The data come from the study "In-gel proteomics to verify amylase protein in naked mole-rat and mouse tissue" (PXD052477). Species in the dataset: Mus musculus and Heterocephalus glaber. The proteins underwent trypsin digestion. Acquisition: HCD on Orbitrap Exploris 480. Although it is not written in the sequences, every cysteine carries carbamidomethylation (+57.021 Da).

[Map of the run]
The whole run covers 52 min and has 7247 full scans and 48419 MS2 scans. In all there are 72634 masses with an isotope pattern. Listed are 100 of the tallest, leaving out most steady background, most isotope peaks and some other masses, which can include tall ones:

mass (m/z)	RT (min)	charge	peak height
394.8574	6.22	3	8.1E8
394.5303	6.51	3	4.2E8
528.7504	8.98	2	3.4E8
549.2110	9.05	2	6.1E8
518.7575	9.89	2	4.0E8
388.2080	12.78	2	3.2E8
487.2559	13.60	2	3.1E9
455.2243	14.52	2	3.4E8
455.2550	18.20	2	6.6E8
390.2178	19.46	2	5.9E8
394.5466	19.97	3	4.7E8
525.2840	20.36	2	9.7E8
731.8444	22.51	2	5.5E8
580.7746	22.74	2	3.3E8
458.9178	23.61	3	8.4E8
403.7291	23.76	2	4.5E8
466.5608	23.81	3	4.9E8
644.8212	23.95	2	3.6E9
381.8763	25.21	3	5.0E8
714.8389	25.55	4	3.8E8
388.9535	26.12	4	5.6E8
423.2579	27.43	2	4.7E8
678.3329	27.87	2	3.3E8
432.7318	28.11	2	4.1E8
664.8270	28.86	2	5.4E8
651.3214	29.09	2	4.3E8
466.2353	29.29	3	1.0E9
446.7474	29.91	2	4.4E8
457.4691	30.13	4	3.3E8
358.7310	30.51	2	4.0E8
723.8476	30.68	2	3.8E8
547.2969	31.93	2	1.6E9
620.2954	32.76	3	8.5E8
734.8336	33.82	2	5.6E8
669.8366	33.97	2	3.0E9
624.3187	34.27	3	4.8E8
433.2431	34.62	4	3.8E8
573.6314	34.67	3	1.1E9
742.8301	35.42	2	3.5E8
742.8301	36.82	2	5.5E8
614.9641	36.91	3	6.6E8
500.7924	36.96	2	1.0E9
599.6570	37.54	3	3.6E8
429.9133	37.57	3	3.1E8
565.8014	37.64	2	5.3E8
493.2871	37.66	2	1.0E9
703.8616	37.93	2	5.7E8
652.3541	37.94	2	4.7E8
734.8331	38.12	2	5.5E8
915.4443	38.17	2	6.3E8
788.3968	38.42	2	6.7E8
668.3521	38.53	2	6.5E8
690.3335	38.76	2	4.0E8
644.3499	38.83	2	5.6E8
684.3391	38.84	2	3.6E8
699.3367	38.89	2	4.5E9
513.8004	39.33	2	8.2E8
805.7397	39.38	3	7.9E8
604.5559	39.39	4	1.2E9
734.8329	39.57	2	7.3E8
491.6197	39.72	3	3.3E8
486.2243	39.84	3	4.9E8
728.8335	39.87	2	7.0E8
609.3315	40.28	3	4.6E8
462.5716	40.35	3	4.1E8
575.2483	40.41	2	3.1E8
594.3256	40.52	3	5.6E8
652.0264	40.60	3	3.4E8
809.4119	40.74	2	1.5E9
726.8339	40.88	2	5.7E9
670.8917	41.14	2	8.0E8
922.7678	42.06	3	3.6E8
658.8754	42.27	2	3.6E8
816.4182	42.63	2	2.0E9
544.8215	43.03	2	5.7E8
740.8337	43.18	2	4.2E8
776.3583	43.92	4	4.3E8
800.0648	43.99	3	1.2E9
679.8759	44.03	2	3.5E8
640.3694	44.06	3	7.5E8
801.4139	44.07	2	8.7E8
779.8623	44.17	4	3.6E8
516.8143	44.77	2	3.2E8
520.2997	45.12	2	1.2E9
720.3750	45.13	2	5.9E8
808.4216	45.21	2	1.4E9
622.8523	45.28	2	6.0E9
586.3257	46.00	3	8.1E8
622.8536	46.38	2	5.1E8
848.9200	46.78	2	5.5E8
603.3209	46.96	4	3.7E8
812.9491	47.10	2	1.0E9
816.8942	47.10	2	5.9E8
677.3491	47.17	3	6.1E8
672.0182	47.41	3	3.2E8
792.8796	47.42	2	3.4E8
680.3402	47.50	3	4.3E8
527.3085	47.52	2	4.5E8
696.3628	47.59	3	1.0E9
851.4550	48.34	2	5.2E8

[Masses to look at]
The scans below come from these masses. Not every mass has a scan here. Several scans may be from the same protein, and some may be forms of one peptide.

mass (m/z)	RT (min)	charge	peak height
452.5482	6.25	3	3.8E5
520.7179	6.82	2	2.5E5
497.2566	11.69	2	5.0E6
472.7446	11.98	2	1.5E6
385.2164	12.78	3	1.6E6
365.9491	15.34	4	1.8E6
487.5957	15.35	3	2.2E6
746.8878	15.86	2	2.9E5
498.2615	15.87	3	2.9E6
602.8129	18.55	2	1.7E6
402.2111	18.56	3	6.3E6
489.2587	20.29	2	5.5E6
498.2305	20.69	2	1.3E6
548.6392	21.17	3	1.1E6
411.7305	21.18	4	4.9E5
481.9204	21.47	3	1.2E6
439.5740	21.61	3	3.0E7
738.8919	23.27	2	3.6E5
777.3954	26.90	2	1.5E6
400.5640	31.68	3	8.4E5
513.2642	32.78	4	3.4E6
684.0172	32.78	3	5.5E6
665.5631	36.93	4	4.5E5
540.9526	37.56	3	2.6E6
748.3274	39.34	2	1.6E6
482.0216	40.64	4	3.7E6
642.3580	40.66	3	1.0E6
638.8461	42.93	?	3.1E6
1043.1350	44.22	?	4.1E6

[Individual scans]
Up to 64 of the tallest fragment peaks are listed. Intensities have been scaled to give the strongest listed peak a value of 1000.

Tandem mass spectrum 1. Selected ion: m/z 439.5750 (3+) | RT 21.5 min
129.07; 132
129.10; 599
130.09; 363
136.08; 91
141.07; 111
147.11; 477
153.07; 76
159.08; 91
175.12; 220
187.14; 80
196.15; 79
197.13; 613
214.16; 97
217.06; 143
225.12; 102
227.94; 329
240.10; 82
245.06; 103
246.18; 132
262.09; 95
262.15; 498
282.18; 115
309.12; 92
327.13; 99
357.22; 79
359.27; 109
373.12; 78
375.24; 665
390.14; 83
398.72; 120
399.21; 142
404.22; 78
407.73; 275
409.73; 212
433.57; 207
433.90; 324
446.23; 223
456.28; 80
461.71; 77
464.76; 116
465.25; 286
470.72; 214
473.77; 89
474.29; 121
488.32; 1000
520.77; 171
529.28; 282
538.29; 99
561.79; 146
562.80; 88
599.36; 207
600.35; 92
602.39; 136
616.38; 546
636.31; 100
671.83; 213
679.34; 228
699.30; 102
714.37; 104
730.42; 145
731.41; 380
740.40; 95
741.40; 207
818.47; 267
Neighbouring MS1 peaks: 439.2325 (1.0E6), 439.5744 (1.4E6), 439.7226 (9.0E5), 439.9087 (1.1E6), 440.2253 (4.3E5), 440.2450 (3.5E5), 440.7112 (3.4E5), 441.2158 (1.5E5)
Best hit: QLEQSEKDLVK - 0.99
Assigned peaks:
147.11 y1
246.18 y2
359.27 y3
474.29 y4
602.39 y5
818.47 y7
409.73 y7(2+)
473.77 y8(2+)
538.29 y9(2+)
129.10 y1-H2O
130.09 y1-NH3
456.28 y4-H2O
357.22 y6-H2O(2+)
464.76 y8-H2O(2+)
465.25 y8-NH3(2+)
529.28 y9-H2O(2+)
225.12 b2-NH3
470.72 b8-H2O(2+)
214.16 a2
433.57 prec-H2O(3+)
433.90 prec-NH3(3+)
Probable co-eluting peptide: M(+15.99)NQLLSR (2+, m/z 439.23): y1 175.12, b2 262.09, y2 262.15, y3 375.24, b3 390.14, y4 488.32, y5 616.38, y6 730.42

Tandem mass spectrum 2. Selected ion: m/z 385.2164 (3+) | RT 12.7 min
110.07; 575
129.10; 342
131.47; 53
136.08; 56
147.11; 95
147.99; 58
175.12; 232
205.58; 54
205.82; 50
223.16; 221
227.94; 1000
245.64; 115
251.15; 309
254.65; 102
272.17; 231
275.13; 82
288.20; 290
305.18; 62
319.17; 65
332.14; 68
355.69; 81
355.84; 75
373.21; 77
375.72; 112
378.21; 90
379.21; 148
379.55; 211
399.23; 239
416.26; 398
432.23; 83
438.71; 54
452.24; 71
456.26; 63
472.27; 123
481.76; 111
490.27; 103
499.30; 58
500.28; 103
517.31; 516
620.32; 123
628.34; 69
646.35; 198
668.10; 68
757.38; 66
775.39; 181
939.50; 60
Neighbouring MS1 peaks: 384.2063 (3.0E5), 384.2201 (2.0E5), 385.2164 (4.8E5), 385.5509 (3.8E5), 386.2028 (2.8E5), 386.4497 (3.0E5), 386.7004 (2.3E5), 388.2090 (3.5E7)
Best hit: HLKEETQLR - 0.99
Assigned peaks:
175.12 y1
288.20 y2
416.26 y3
517.31 y4
646.35 y5
775.39 y6
452.24 y7(2+)
251.15 b2
254.65 b4(2+)
319.17 b5(2+)
399.23 y3-NH3
499.30 y4-H2O
500.28 y4-NH3
628.34 y5-H2O
757.38 y6-H2O
490.27 b4-H2O
245.64 b4-H2O(2+)
481.76 b8-NH3(2+)
223.16 a2
379.21 prec-H2O(3+)
110.07 Imm-H

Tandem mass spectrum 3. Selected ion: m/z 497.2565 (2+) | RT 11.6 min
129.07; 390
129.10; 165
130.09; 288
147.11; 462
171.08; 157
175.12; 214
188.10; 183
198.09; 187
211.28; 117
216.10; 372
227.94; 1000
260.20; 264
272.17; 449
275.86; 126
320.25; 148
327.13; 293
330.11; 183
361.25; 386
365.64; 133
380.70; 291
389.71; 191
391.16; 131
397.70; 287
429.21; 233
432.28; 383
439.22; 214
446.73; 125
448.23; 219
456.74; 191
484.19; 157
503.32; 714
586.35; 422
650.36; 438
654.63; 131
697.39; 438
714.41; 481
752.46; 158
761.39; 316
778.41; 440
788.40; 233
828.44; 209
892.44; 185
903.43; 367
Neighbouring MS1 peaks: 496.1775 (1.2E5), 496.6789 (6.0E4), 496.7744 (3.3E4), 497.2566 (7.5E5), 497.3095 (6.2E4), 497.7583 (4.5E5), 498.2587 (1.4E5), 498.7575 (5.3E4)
Best hit: TNQM(+15.99)AATIK - 0.99
Assigned peaks:
147.11 y1
260.20 y2
361.25 y3
432.28 y4
503.32 y5
650.36 y6
778.41 y7
446.73 y8(2+)
216.10 b2
129.10 y1-H2O
130.09 y1-NH3
714.41 y7-CH4SO
761.39 y7-NH3
380.70 y7-H2O(2+)
198.09 b2-H2O
327.13 b3-NH3
188.10 a2

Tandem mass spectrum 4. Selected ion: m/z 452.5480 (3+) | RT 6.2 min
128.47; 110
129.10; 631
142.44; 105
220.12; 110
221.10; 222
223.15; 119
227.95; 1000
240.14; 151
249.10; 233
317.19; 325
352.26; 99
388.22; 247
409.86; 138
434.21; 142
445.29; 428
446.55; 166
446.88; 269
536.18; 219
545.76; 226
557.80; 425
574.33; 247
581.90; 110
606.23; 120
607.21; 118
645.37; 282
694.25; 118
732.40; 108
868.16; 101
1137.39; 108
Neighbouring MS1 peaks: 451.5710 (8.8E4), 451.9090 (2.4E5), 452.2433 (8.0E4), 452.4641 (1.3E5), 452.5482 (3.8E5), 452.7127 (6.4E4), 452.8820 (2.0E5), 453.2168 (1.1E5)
Best hit: QHGDDASAEKAAR - 0.99
Assigned peaks:
317.19 y3
445.29 y4
223.15 y4(2+)
574.33 y5
645.37 y6
732.40 y7
545.76 y11(2+)
409.86 y12(3+)
249.10 b2-NH3
536.18 b5-NH3
606.23 b6-H2O
607.21 b6-NH3
694.25 b7-NH3
446.55 prec-H2O(3+)
446.88 prec-NH3(3+)

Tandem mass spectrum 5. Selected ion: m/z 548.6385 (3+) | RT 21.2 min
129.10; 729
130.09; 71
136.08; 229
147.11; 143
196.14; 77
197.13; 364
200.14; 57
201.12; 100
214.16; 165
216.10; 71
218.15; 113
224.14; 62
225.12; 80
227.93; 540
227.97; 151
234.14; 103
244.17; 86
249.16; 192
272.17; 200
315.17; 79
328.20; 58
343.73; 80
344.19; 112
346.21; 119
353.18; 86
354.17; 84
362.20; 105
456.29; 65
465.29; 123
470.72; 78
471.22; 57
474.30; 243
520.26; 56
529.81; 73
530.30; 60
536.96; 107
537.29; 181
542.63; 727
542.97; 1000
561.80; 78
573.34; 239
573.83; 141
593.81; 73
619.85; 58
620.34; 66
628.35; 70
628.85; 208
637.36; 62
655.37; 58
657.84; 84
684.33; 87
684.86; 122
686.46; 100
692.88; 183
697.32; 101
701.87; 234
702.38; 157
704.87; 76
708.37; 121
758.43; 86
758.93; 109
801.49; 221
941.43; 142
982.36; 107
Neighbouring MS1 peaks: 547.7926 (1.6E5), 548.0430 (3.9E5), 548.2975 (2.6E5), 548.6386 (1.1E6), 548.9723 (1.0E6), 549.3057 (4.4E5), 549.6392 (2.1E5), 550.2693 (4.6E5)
Compared with scan 1, the neutral mass is about 327.19 Da heavier. Shared peaks include scan 1's y1. Moved by the same mass, divided by the ion's charge: scan 1's y3 to 686.46 (y6 here), y4 to 801.49 (y7 here), y8(2+) to 637.36 (y11(2+) here), y9(2+) to 701.87 (y12(2+) here).
Best hit: QLEQSEKDLVKQAK - 0.99
Assigned peaks:
147.11 y1
218.15 y2
346.21 y3
474.30 y4
686.46 y6
343.73 y6(2+)
801.49 y7
465.29 y8(2+)
529.81 y9(2+)
637.36 y11(2+)
701.87 y12(2+)
758.43 y13(2+)
129.10 y1-H2O
130.09 y1-NH3
200.14 y2-H2O
201.12 y2-NH3
328.20 y3-H2O
456.29 y8-H2O(2+)
628.35 y11-H2O(2+)
628.85 y11-NH3(2+)
692.88 y12-H2O(2+)
224.14 b2-H2O
225.12 b2-NH3
353.18 b3-H2O
354.17 b3-NH3
697.32 b6-H2O
941.43 b8-NH3
470.72 b8-H2O(2+)
471.22 b8-NH3(2+)
704.87 b12-H2O(2+)
214.16 a2
542.63 prec-H2O(3+)
542.97 prec-NH3(3+)
216.10 internal-QS
758.93 y13(2+) 13C

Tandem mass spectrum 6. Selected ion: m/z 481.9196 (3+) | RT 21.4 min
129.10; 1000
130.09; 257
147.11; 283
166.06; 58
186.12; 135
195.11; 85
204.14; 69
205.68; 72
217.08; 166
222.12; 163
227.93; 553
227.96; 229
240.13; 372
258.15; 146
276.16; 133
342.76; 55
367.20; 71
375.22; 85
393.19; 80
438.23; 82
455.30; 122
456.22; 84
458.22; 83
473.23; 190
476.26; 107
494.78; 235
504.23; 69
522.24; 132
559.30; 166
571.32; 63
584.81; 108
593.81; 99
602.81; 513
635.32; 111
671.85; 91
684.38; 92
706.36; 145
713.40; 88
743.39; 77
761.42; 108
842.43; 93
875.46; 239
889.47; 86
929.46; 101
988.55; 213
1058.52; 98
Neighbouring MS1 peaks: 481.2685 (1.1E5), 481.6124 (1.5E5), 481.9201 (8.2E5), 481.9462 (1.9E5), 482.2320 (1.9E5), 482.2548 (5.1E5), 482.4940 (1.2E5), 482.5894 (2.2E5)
Best hit: (-17.03)-QKSELNSRLEEK - 0.99
Assigned peaks:
147.11 y1
276.16 y2
761.42 y6
875.46 y7
438.23 y7(2+)
988.55 y8
494.78 y8(2+)
559.30 y9(2+)
602.81 y10(2+)
240.13 b2
456.22 b4
584.81 b10(2+)
129.10 y1-H2O
130.09 y1-NH3
258.15 y2-H2O
593.81 y10-H2O(2+)
222.12 b2-H2O
217.08 internal-SE

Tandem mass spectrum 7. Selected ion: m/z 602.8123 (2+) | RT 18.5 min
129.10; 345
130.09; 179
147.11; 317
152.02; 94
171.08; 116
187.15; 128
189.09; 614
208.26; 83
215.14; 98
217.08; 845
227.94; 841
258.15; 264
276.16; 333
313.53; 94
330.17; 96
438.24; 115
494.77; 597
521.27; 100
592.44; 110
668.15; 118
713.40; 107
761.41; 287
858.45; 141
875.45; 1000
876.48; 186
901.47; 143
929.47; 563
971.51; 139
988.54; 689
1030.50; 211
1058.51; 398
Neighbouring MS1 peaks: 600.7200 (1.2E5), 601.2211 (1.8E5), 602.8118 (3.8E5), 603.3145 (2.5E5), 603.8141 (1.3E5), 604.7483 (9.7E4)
Against scan 6, this peptide measures about 239.13 Da lighter. Recurring here: scan 6's y1, y2, y6, y7, y7(2+), y8 and y8(2+). Moved by the same mass: that scan's b4 to 217.08 (b2 here).
Best hit: SELNSRLEEK - 0.99
Assigned peaks:
147.11 y1
276.16 y2
761.41 y6
875.45 y7
438.24 y7(2+)
988.54 y8
494.77 y8(2+)
217.08 b2
330.17 b3
929.47 b8
1058.51 b9
129.10 y1-H2O
130.09 y1-NH3
258.15 y2-H2O
971.51 y8-NH3
189.09 a2
901.47 a8

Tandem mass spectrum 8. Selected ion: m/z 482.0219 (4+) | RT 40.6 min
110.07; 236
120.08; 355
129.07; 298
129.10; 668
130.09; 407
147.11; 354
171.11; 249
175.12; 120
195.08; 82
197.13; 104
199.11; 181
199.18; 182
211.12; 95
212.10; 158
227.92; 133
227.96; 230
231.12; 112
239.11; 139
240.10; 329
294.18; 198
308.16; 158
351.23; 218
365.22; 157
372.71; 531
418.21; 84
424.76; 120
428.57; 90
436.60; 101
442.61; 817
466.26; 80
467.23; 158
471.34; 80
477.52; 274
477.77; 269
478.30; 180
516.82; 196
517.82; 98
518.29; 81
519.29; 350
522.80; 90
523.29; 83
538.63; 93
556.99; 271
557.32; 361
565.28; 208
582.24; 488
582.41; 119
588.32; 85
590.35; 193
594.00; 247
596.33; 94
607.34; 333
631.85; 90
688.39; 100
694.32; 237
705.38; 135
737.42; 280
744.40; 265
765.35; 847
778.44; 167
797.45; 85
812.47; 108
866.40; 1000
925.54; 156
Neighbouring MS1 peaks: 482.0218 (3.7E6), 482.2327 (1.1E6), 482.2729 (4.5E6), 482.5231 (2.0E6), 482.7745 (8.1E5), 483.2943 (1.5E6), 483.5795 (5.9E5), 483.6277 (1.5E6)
Best hit: QQLDDLRALKHELAFK - 0.99
Assigned peaks:
147.11 y1
294.18 y2
365.22 y3
478.30 y4
607.34 y5
744.40 y6
372.71 y6(2+)
442.61 y11(3+)
778.44 y13(2+)
519.29 y13(3+)
556.99 y14(3+)
129.10 y1-H2O
130.09 y1-NH3
239.11 b2-H2O
240.10 b2-NH3
467.23 b4-H2O
477.52 prec-H2O(4+)
477.77 prec-NH3(4+)
110.07 Imm-H
120.08 Imm-F
557.32 y14(3+) 13C

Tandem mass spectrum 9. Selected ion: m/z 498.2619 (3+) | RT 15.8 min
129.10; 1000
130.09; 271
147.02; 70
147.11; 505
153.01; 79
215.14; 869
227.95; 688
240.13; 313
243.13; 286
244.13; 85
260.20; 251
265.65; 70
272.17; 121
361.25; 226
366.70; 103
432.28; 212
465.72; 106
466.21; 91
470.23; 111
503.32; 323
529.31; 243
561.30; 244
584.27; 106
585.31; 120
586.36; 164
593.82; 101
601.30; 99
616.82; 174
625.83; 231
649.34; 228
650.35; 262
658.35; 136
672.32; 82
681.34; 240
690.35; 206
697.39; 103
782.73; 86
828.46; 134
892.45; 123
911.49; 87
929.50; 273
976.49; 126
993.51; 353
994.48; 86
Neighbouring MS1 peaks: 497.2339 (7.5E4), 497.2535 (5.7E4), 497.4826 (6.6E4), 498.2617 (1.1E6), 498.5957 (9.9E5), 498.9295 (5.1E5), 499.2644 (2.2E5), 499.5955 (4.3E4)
Against scan 3, the neutral mass is about 499.27 Da heavier. Shared peaks include scan 3's y1, y2, y3, y4, y5 and y6.
Best hit: LEEKTNQM(+15.99)AATIK - 0.99
Assigned peaks:
147.11 y1
260.20 y2
361.25 y3
432.28 y4
503.32 y5
650.35 y6
892.45 y8
993.51 y9
561.30 y10(2+)
625.83 y11(2+)
690.35 y12(2+)
243.13 b2
129.10 y1-H2O
130.09 y1-NH3
586.36 y6-CH4SO
828.46 y8-CH4SO
929.50 y9-CH4SO
529.31 y10-CH4SO(2+)
593.82 y11-CH4SO(2+)
616.82 y11-H2O(2+)
658.35 y12-CH4SO(2+)
681.34 y12-H2O(2+)
215.14 a2
244.13 internal-AAT

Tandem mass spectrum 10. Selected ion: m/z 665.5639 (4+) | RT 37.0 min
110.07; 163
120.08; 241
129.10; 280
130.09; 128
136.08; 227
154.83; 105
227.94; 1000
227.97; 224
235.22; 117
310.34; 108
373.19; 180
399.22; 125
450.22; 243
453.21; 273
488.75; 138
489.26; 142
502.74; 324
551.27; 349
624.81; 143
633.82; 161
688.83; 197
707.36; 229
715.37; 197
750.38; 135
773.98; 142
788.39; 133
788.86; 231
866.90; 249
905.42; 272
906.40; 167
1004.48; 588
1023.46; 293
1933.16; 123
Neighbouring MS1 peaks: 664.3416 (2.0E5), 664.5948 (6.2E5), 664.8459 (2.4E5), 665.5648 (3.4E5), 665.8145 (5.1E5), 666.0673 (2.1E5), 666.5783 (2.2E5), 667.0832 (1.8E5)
Best hit: VELHSHSDVPFQM(+15.99)LDSNSGLSSEK - 0.90
Assigned peaks:
450.22 y4
707.36 y7
1023.46 y10
905.42 b8
453.21 b8(2+)
1004.48 b9
502.74 b9(2+)
551.27 b10(2+)
624.81 b11(2+)
688.83 b12(2+)
129.10 y1-H2O
130.09 y1-NH3
373.19 internal-PFQ
110.07 Imm-H
120.08 Imm-F

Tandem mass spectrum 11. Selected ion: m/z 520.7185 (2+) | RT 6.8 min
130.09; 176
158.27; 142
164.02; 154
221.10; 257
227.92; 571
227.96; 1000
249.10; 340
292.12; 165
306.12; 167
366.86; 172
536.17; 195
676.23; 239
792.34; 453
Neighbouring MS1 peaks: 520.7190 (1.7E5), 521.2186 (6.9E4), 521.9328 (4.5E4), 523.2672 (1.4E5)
Best hit: (-17.03)-QHGDDASAEK - 0.90
Assigned peaks:
792.34 y8
249.10 b2
306.12 b3
536.17 b5
130.09 y1-NH3
676.23 b7-H2O
221.10 a2

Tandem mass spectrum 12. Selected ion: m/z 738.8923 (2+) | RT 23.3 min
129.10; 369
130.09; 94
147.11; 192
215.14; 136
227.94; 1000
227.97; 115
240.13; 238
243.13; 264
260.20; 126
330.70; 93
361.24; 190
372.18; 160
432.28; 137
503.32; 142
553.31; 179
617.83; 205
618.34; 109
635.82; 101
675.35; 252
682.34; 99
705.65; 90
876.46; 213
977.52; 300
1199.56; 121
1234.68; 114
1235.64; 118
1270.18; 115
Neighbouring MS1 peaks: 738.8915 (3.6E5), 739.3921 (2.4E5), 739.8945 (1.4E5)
Compared with scan 9, this peptide measures about 15.99 Da lighter. The peaks in common include that scan's b2, y1, y2, y3, y4 and y5. Shifted by that mass, divided by the ion's charge: scan 9's y8 to 876.46, y9 to 977.52, y10(2+) to 553.31, y11(2+) to 617.83, y12(2+) to 682.34.
Best hit: LEEKTNQMAATIK - 0.99
Assigned peaks:
147.11 y1
260.20 y2
361.24 y3
432.28 y4
503.32 y5
876.46 y8
977.52 y9
553.31 y10(2+)
617.83 y11(2+)
682.34 y12(2+)
243.13 b2
372.18 b3
129.10 y1-H2O
130.09 y1-NH3
1199.56 b11-H2O
215.14 a2

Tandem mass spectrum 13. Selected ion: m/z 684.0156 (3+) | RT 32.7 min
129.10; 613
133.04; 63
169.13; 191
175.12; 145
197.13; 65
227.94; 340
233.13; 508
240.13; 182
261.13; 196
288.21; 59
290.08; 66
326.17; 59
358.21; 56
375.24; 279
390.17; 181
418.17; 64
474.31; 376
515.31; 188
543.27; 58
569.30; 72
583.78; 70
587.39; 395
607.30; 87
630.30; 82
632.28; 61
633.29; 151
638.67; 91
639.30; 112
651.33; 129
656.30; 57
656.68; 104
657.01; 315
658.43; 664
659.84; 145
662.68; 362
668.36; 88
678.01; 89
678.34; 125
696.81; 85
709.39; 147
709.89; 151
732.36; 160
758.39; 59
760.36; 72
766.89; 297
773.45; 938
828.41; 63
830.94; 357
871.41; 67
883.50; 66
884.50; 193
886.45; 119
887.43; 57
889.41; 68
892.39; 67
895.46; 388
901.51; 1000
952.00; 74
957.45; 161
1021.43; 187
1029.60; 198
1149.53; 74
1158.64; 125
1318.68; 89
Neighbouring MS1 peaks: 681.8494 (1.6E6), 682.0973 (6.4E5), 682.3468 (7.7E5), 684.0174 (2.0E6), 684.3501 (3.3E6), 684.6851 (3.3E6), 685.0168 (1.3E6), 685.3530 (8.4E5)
Best hit: M(+15.99)LEKDVCEKQDALVSLR - 0.99
Assigned peaks:
175.12 y1
288.21 y2
375.24 y3
474.31 y4
587.39 y5
658.43 y6
773.45 y7
901.51 y8
1029.60 y9
515.31 y9(2+)
1158.64 y10
1318.68 y11
659.84 y11(2+)
709.39 y12(2+)
766.89 y13(2+)
830.94 y14(2+)
895.46 y15(2+)
952.00 y16(2+)
261.13 b2
390.17 b3
633.29 b5
732.36 b6
892.39 b7
1021.43 b8
1149.53 b9
639.30 b10(2+)
696.81 b11(2+)
358.21 y3-NH3
883.50 y8-H2O
884.50 y8-NH3
651.33 y11-NH3(2+)
758.39 y13-NH3(2+)
886.45 y15-H2O(2+)
197.13 b2-CH4SO
326.17 b3-CH4SO
569.30 b5-CH4SO
668.36 b6-CH4SO
630.30 b10-H2O(2+)
233.13 a2
662.68 prec-CH4SO(3+)
678.01 prec-H2O(3+)
678.34 prec-NH3(3+)
290.08 internal-CE
418.17 internal-CEK
133.04 Imm-C(cam)
709.89 y12(2+) 13C

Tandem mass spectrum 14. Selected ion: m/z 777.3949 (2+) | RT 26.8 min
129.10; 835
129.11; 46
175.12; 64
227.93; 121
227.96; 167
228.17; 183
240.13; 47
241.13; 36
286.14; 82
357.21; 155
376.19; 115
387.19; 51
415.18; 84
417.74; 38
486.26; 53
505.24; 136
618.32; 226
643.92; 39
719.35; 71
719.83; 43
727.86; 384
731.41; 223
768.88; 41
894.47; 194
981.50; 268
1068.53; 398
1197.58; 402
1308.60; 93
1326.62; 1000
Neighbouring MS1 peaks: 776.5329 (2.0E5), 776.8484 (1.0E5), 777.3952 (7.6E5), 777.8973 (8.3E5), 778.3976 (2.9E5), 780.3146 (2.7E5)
Best hit: VKEESSYLLESNR - 0.99
Assigned peaks:
175.12 y1
376.19 y3
505.24 y4
618.32 y5
731.41 y6
894.47 y7
981.50 y8
1068.53 y9
1197.58 y10
1326.62 y11
727.86 y12(2+)
228.17 b2
357.21 b3
486.26 b4
1308.60 y11-H2O
719.35 y12-NH3(2+)
768.88 prec-NH3(2+)
387.19 internal-KEE
129.11 Imm-R

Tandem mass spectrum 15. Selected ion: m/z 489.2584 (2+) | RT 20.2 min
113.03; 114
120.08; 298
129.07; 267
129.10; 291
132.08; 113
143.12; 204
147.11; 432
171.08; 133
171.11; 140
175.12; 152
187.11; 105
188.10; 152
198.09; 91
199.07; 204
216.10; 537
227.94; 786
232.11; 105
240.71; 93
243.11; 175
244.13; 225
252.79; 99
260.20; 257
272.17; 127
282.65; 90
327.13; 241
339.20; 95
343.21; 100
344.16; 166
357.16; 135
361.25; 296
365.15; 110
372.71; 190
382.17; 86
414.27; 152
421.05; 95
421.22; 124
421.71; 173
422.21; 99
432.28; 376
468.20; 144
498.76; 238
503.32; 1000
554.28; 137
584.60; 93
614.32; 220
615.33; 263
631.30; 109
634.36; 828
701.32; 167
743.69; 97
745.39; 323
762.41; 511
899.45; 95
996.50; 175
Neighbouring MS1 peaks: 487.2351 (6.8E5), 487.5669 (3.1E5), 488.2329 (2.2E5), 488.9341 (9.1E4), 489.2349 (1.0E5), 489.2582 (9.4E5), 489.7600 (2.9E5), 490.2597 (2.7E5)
Against scan 3, the neutral mass is about 16.00 Da lighter. The peaks in common include that scan's b2, y1, y2, y3, y4 and y5. Shifted by that mass: scan 3's y6 to 634.36, y7 to 762.41.
Best hit: TNQMAATIK - 0.99
Assigned peaks:
147.11 y1
260.20 y2
361.25 y3
432.28 y4
503.32 y5
634.36 y6
762.41 y7
216.10 b2
344.16 b3
129.10 y1-H2O
414.27 y4-H2O
745.39 y7-NH3
372.71 y7-H2O(2+)
198.09 b2-H2O
199.07 b2-NH3
327.13 b3-NH3
188.10 a2
243.11 internal-NQ
244.13 internal-AAT

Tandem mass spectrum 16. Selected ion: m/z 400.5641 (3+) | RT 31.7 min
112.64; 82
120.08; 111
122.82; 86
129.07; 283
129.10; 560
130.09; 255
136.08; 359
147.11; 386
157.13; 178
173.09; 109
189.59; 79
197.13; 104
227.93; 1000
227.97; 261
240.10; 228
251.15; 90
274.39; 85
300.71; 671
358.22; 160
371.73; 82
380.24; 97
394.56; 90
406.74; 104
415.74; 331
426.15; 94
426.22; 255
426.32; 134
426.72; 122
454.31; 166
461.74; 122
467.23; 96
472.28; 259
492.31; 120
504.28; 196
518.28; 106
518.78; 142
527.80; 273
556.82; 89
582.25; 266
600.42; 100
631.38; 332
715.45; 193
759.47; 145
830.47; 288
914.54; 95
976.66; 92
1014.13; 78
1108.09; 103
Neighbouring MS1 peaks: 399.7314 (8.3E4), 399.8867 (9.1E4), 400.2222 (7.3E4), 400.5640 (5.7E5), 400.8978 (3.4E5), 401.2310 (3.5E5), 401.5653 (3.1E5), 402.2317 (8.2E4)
Best hit: QQLDDLRALK - 0.99
Assigned peaks:
147.11 y1
600.42 y5
300.71 y5(2+)
715.45 y6
358.22 y6(2+)
830.47 y7
415.74 y7(2+)
472.28 y8(2+)
129.10 y1-H2O
130.09 y1-NH3
406.74 y7-H2O(2+)
527.80 y9-NH3(2+)
240.10 b2-NH3
467.23 b4-H2O
582.25 b5-H2O
426.22 b7-H2O(2+)
461.74 b8-H2O(2+)
518.28 b9-H2O(2+)
394.56 prec-H2O(3+)
454.31 internal-LRAL

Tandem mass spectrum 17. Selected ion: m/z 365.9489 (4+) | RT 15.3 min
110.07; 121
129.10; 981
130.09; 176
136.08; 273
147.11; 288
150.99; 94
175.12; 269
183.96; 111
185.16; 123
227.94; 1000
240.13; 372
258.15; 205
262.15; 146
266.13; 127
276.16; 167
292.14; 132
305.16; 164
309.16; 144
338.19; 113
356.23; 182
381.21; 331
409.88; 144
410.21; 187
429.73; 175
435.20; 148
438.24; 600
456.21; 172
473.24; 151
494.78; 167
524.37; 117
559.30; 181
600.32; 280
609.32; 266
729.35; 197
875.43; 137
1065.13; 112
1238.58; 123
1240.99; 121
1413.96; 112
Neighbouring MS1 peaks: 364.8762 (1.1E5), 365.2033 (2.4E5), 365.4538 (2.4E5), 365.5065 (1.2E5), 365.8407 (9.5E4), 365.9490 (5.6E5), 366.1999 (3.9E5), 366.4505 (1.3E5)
Relative to scan 6, the neutral mass is about 17.03 Da heavier. Recurring here: that scan's y1, y2, y7(2+), y8(2+) and y9(2+). Moved by the same mass: that scan's b4 to 473.24.
Best hit: QKSELNSRLEEK - 0.99
Assigned peaks:
147.11 y1
276.16 y2
381.21 y6(2+)
438.24 y7(2+)
494.78 y8(2+)
559.30 y9(2+)
473.24 b4
129.10 y1-H2O
130.09 y1-NH3
258.15 y2-H2O
429.73 y7-NH3(2+)
240.13 b2-NH3
456.21 b4-NH3

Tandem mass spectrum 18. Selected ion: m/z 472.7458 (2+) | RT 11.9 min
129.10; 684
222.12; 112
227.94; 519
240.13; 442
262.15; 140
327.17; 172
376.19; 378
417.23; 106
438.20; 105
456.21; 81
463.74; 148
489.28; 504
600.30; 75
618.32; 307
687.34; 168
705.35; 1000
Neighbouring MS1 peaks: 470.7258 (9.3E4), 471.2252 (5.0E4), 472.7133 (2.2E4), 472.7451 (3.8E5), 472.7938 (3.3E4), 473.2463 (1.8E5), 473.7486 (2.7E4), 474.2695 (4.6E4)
Relative to scan 6, the neutral mass is about 499.26 Da lighter. The peaks in common include scan 6's b2 and b4. Moved by the same mass: that scan's y7 to 376.19 (y3 here), y8 to 489.28 (y4 here).
Best hit: (-17.03)-QKSELNSR - 0.99
Assigned peaks:
262.15 y2
376.19 y3
489.28 y4
618.32 y5
705.35 y6
417.23 y7(2+)
240.13 b2
327.17 b3
456.21 b4
600.30 y5-H2O
687.34 y6-H2O
222.12 b2-H2O
438.20 b4-H2O
463.74 prec-H2O(2+)

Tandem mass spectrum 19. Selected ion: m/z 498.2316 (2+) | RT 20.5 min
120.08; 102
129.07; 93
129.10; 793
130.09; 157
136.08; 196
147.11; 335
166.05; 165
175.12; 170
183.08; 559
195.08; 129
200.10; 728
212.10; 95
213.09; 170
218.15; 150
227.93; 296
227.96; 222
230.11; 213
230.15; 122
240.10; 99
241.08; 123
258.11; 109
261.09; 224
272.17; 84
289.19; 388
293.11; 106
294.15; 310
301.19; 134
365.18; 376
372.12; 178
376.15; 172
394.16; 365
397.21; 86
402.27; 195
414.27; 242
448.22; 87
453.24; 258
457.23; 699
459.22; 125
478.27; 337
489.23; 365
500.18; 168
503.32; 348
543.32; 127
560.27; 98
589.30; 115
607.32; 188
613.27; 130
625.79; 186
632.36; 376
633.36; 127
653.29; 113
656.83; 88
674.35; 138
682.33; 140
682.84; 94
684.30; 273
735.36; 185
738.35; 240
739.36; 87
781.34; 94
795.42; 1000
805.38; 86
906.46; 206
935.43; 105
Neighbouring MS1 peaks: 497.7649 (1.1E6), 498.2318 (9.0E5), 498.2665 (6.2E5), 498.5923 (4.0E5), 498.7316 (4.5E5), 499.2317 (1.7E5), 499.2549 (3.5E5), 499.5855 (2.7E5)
Best hit: QEMELAM(+15.99)K - 0.99
Assigned peaks:
147.11 y1
294.15 y2
365.18 y3
478.27 y4
607.32 y5
738.35 y6
258.11 b2
129.10 y1-H2O
130.09 y1-NH3
230.15 y2-CH4SO
301.19 y3-CH4SO
414.27 y4-CH4SO
543.32 y5-CH4SO
589.30 y5-H2O
674.35 y6-CH4SO
240.10 b2-H2O
241.08 b2-NH3
372.12 b3-NH3
500.18 b4-H2O
613.27 b5-H2O
684.30 b6-H2O
230.11 a2
489.23 prec-H2O(2+)
Probable co-eluting peptide: AQYETIAAK (2+, m/z 497.76): b2 200.10, y2 218.15, y3 289.19, y4 402.27, y5 503.32, y6 632.36, y7 795.42

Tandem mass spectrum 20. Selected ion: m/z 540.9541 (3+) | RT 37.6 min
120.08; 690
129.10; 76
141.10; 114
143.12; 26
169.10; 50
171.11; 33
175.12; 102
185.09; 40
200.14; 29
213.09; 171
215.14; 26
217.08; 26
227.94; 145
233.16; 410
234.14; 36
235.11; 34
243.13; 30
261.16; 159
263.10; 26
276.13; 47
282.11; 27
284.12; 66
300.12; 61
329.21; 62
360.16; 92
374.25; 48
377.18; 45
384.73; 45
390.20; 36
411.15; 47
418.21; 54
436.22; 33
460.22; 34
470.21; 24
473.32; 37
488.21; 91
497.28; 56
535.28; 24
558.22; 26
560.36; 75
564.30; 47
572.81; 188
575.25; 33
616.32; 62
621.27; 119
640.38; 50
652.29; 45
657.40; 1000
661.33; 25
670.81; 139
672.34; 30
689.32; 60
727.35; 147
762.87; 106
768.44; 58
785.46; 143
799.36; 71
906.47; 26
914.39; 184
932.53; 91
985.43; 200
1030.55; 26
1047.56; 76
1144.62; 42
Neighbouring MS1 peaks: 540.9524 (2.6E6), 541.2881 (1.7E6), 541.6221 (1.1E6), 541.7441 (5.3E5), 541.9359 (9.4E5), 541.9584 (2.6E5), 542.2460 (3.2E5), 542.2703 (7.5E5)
Best hit: FLESPDFQPSVAKR - 0.99
Assigned peaks:
175.12 y1
374.25 y3
473.32 y4
657.40 y6
329.21 y6(2+)
785.46 y7
932.53 y8
1047.56 y9
1144.62 y10
572.81 y10(2+)
616.32 y11(2+)
261.16 b2
390.20 b3
689.32 b6
640.38 y6-NH3
768.44 y7-NH3
384.73 y7-NH3(2+)
564.30 y10-NH3(2+)
233.16 a2
535.28 prec-NH3(3+)
143.12 internal-VA-CO
171.11 internal-VA
185.09 internal-SP
200.14 internal-AK
213.09 internal-PD
215.14 internal-LE-CO
217.08 internal-ES
235.11 internal-DF-CO
243.13 internal-LE
263.10 internal-DF
276.13 internal-FQ
282.11 internal-SPD-H2O
300.12 internal-SPD
360.16 internal-PDF
460.22 internal-FQPS
488.21 internal-PDFQ
120.08 Imm-F

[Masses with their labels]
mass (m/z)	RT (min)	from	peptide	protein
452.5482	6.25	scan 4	QHGDDASAEKAAR	Ip6k1
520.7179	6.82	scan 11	(-17.03)-QHGDDASAEK	Ip6k1
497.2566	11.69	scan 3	TNQM(+15.99)AATIK	Rufy3
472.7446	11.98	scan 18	(-17.03)-QKSELNSR	Rufy3
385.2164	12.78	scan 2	HLKEETQLR	Rufy3
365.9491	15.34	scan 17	QKSELNSRLEEK	Rufy3
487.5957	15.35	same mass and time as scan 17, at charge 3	QKSELNSRLEEK	Rufy3
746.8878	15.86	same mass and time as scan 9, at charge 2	LEEKTNQM(+15.99)AATIK	Rufy3
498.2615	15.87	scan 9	LEEKTNQM(+15.99)AATIK	Rufy3
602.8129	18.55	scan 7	SELNSRLEEK	Rufy3
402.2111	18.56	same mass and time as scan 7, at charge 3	SELNSRLEEK	Rufy3
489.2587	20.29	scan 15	TNQMAATIK	Rufy3
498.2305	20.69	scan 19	QEMELAM(+15.99)K	Rufy3
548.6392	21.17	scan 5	QLEQSEKDLVKQAK	Rufy3
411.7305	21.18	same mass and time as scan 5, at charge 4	QLEQSEKDLVKQAK	Rufy3
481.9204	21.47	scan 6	(-17.03)-QKSELNSRLEEK	Rufy3
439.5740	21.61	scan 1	QLEQSEKDLVK	Rufy3
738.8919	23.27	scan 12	LEEKTNQMAATIK	Rufy3
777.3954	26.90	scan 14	VKEESSYLLESNR	Rufy3
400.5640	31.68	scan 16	QQLDDLRALK	Rufy3
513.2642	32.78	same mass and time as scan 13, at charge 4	M(+15.99)LEKDVCEKQDALVSLR	Rufy3
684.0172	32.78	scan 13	M(+15.99)LEKDVCEKQDALVSLR	Rufy3
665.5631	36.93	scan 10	VELHSHSDVPFQM(+15.99)LDSNSGLSSEK	Ip6k1
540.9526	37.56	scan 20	FLESPDFQPSVAKR	Ppp2r5b
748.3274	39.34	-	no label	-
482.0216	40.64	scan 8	QQLDDLRALKHELAFK	Rufy3
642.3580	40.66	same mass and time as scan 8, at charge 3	QQLDDLRALKHELAFK	Rufy3
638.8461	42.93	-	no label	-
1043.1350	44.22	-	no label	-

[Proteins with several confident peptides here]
- Scans 1, 2, 3, 5, 6, 7, 8, 9, 12, 13, 14, 15, 16, 17, 18 and 19: 13 peptides of Protein RUFY3 (Rufy3, Q9D394, Mus musculus). These scans cover residues 316-328, 348-356, 371-411 and 421-455 of its 469 residues.
- Scans 4, 10 and 11: 3 peptides of Inositol hexakisphosphate kinase 1 (Ip6k1, Q6PD10, Mus musculus). These scans cover residues 154-177 and 231-243 of its 433 residues.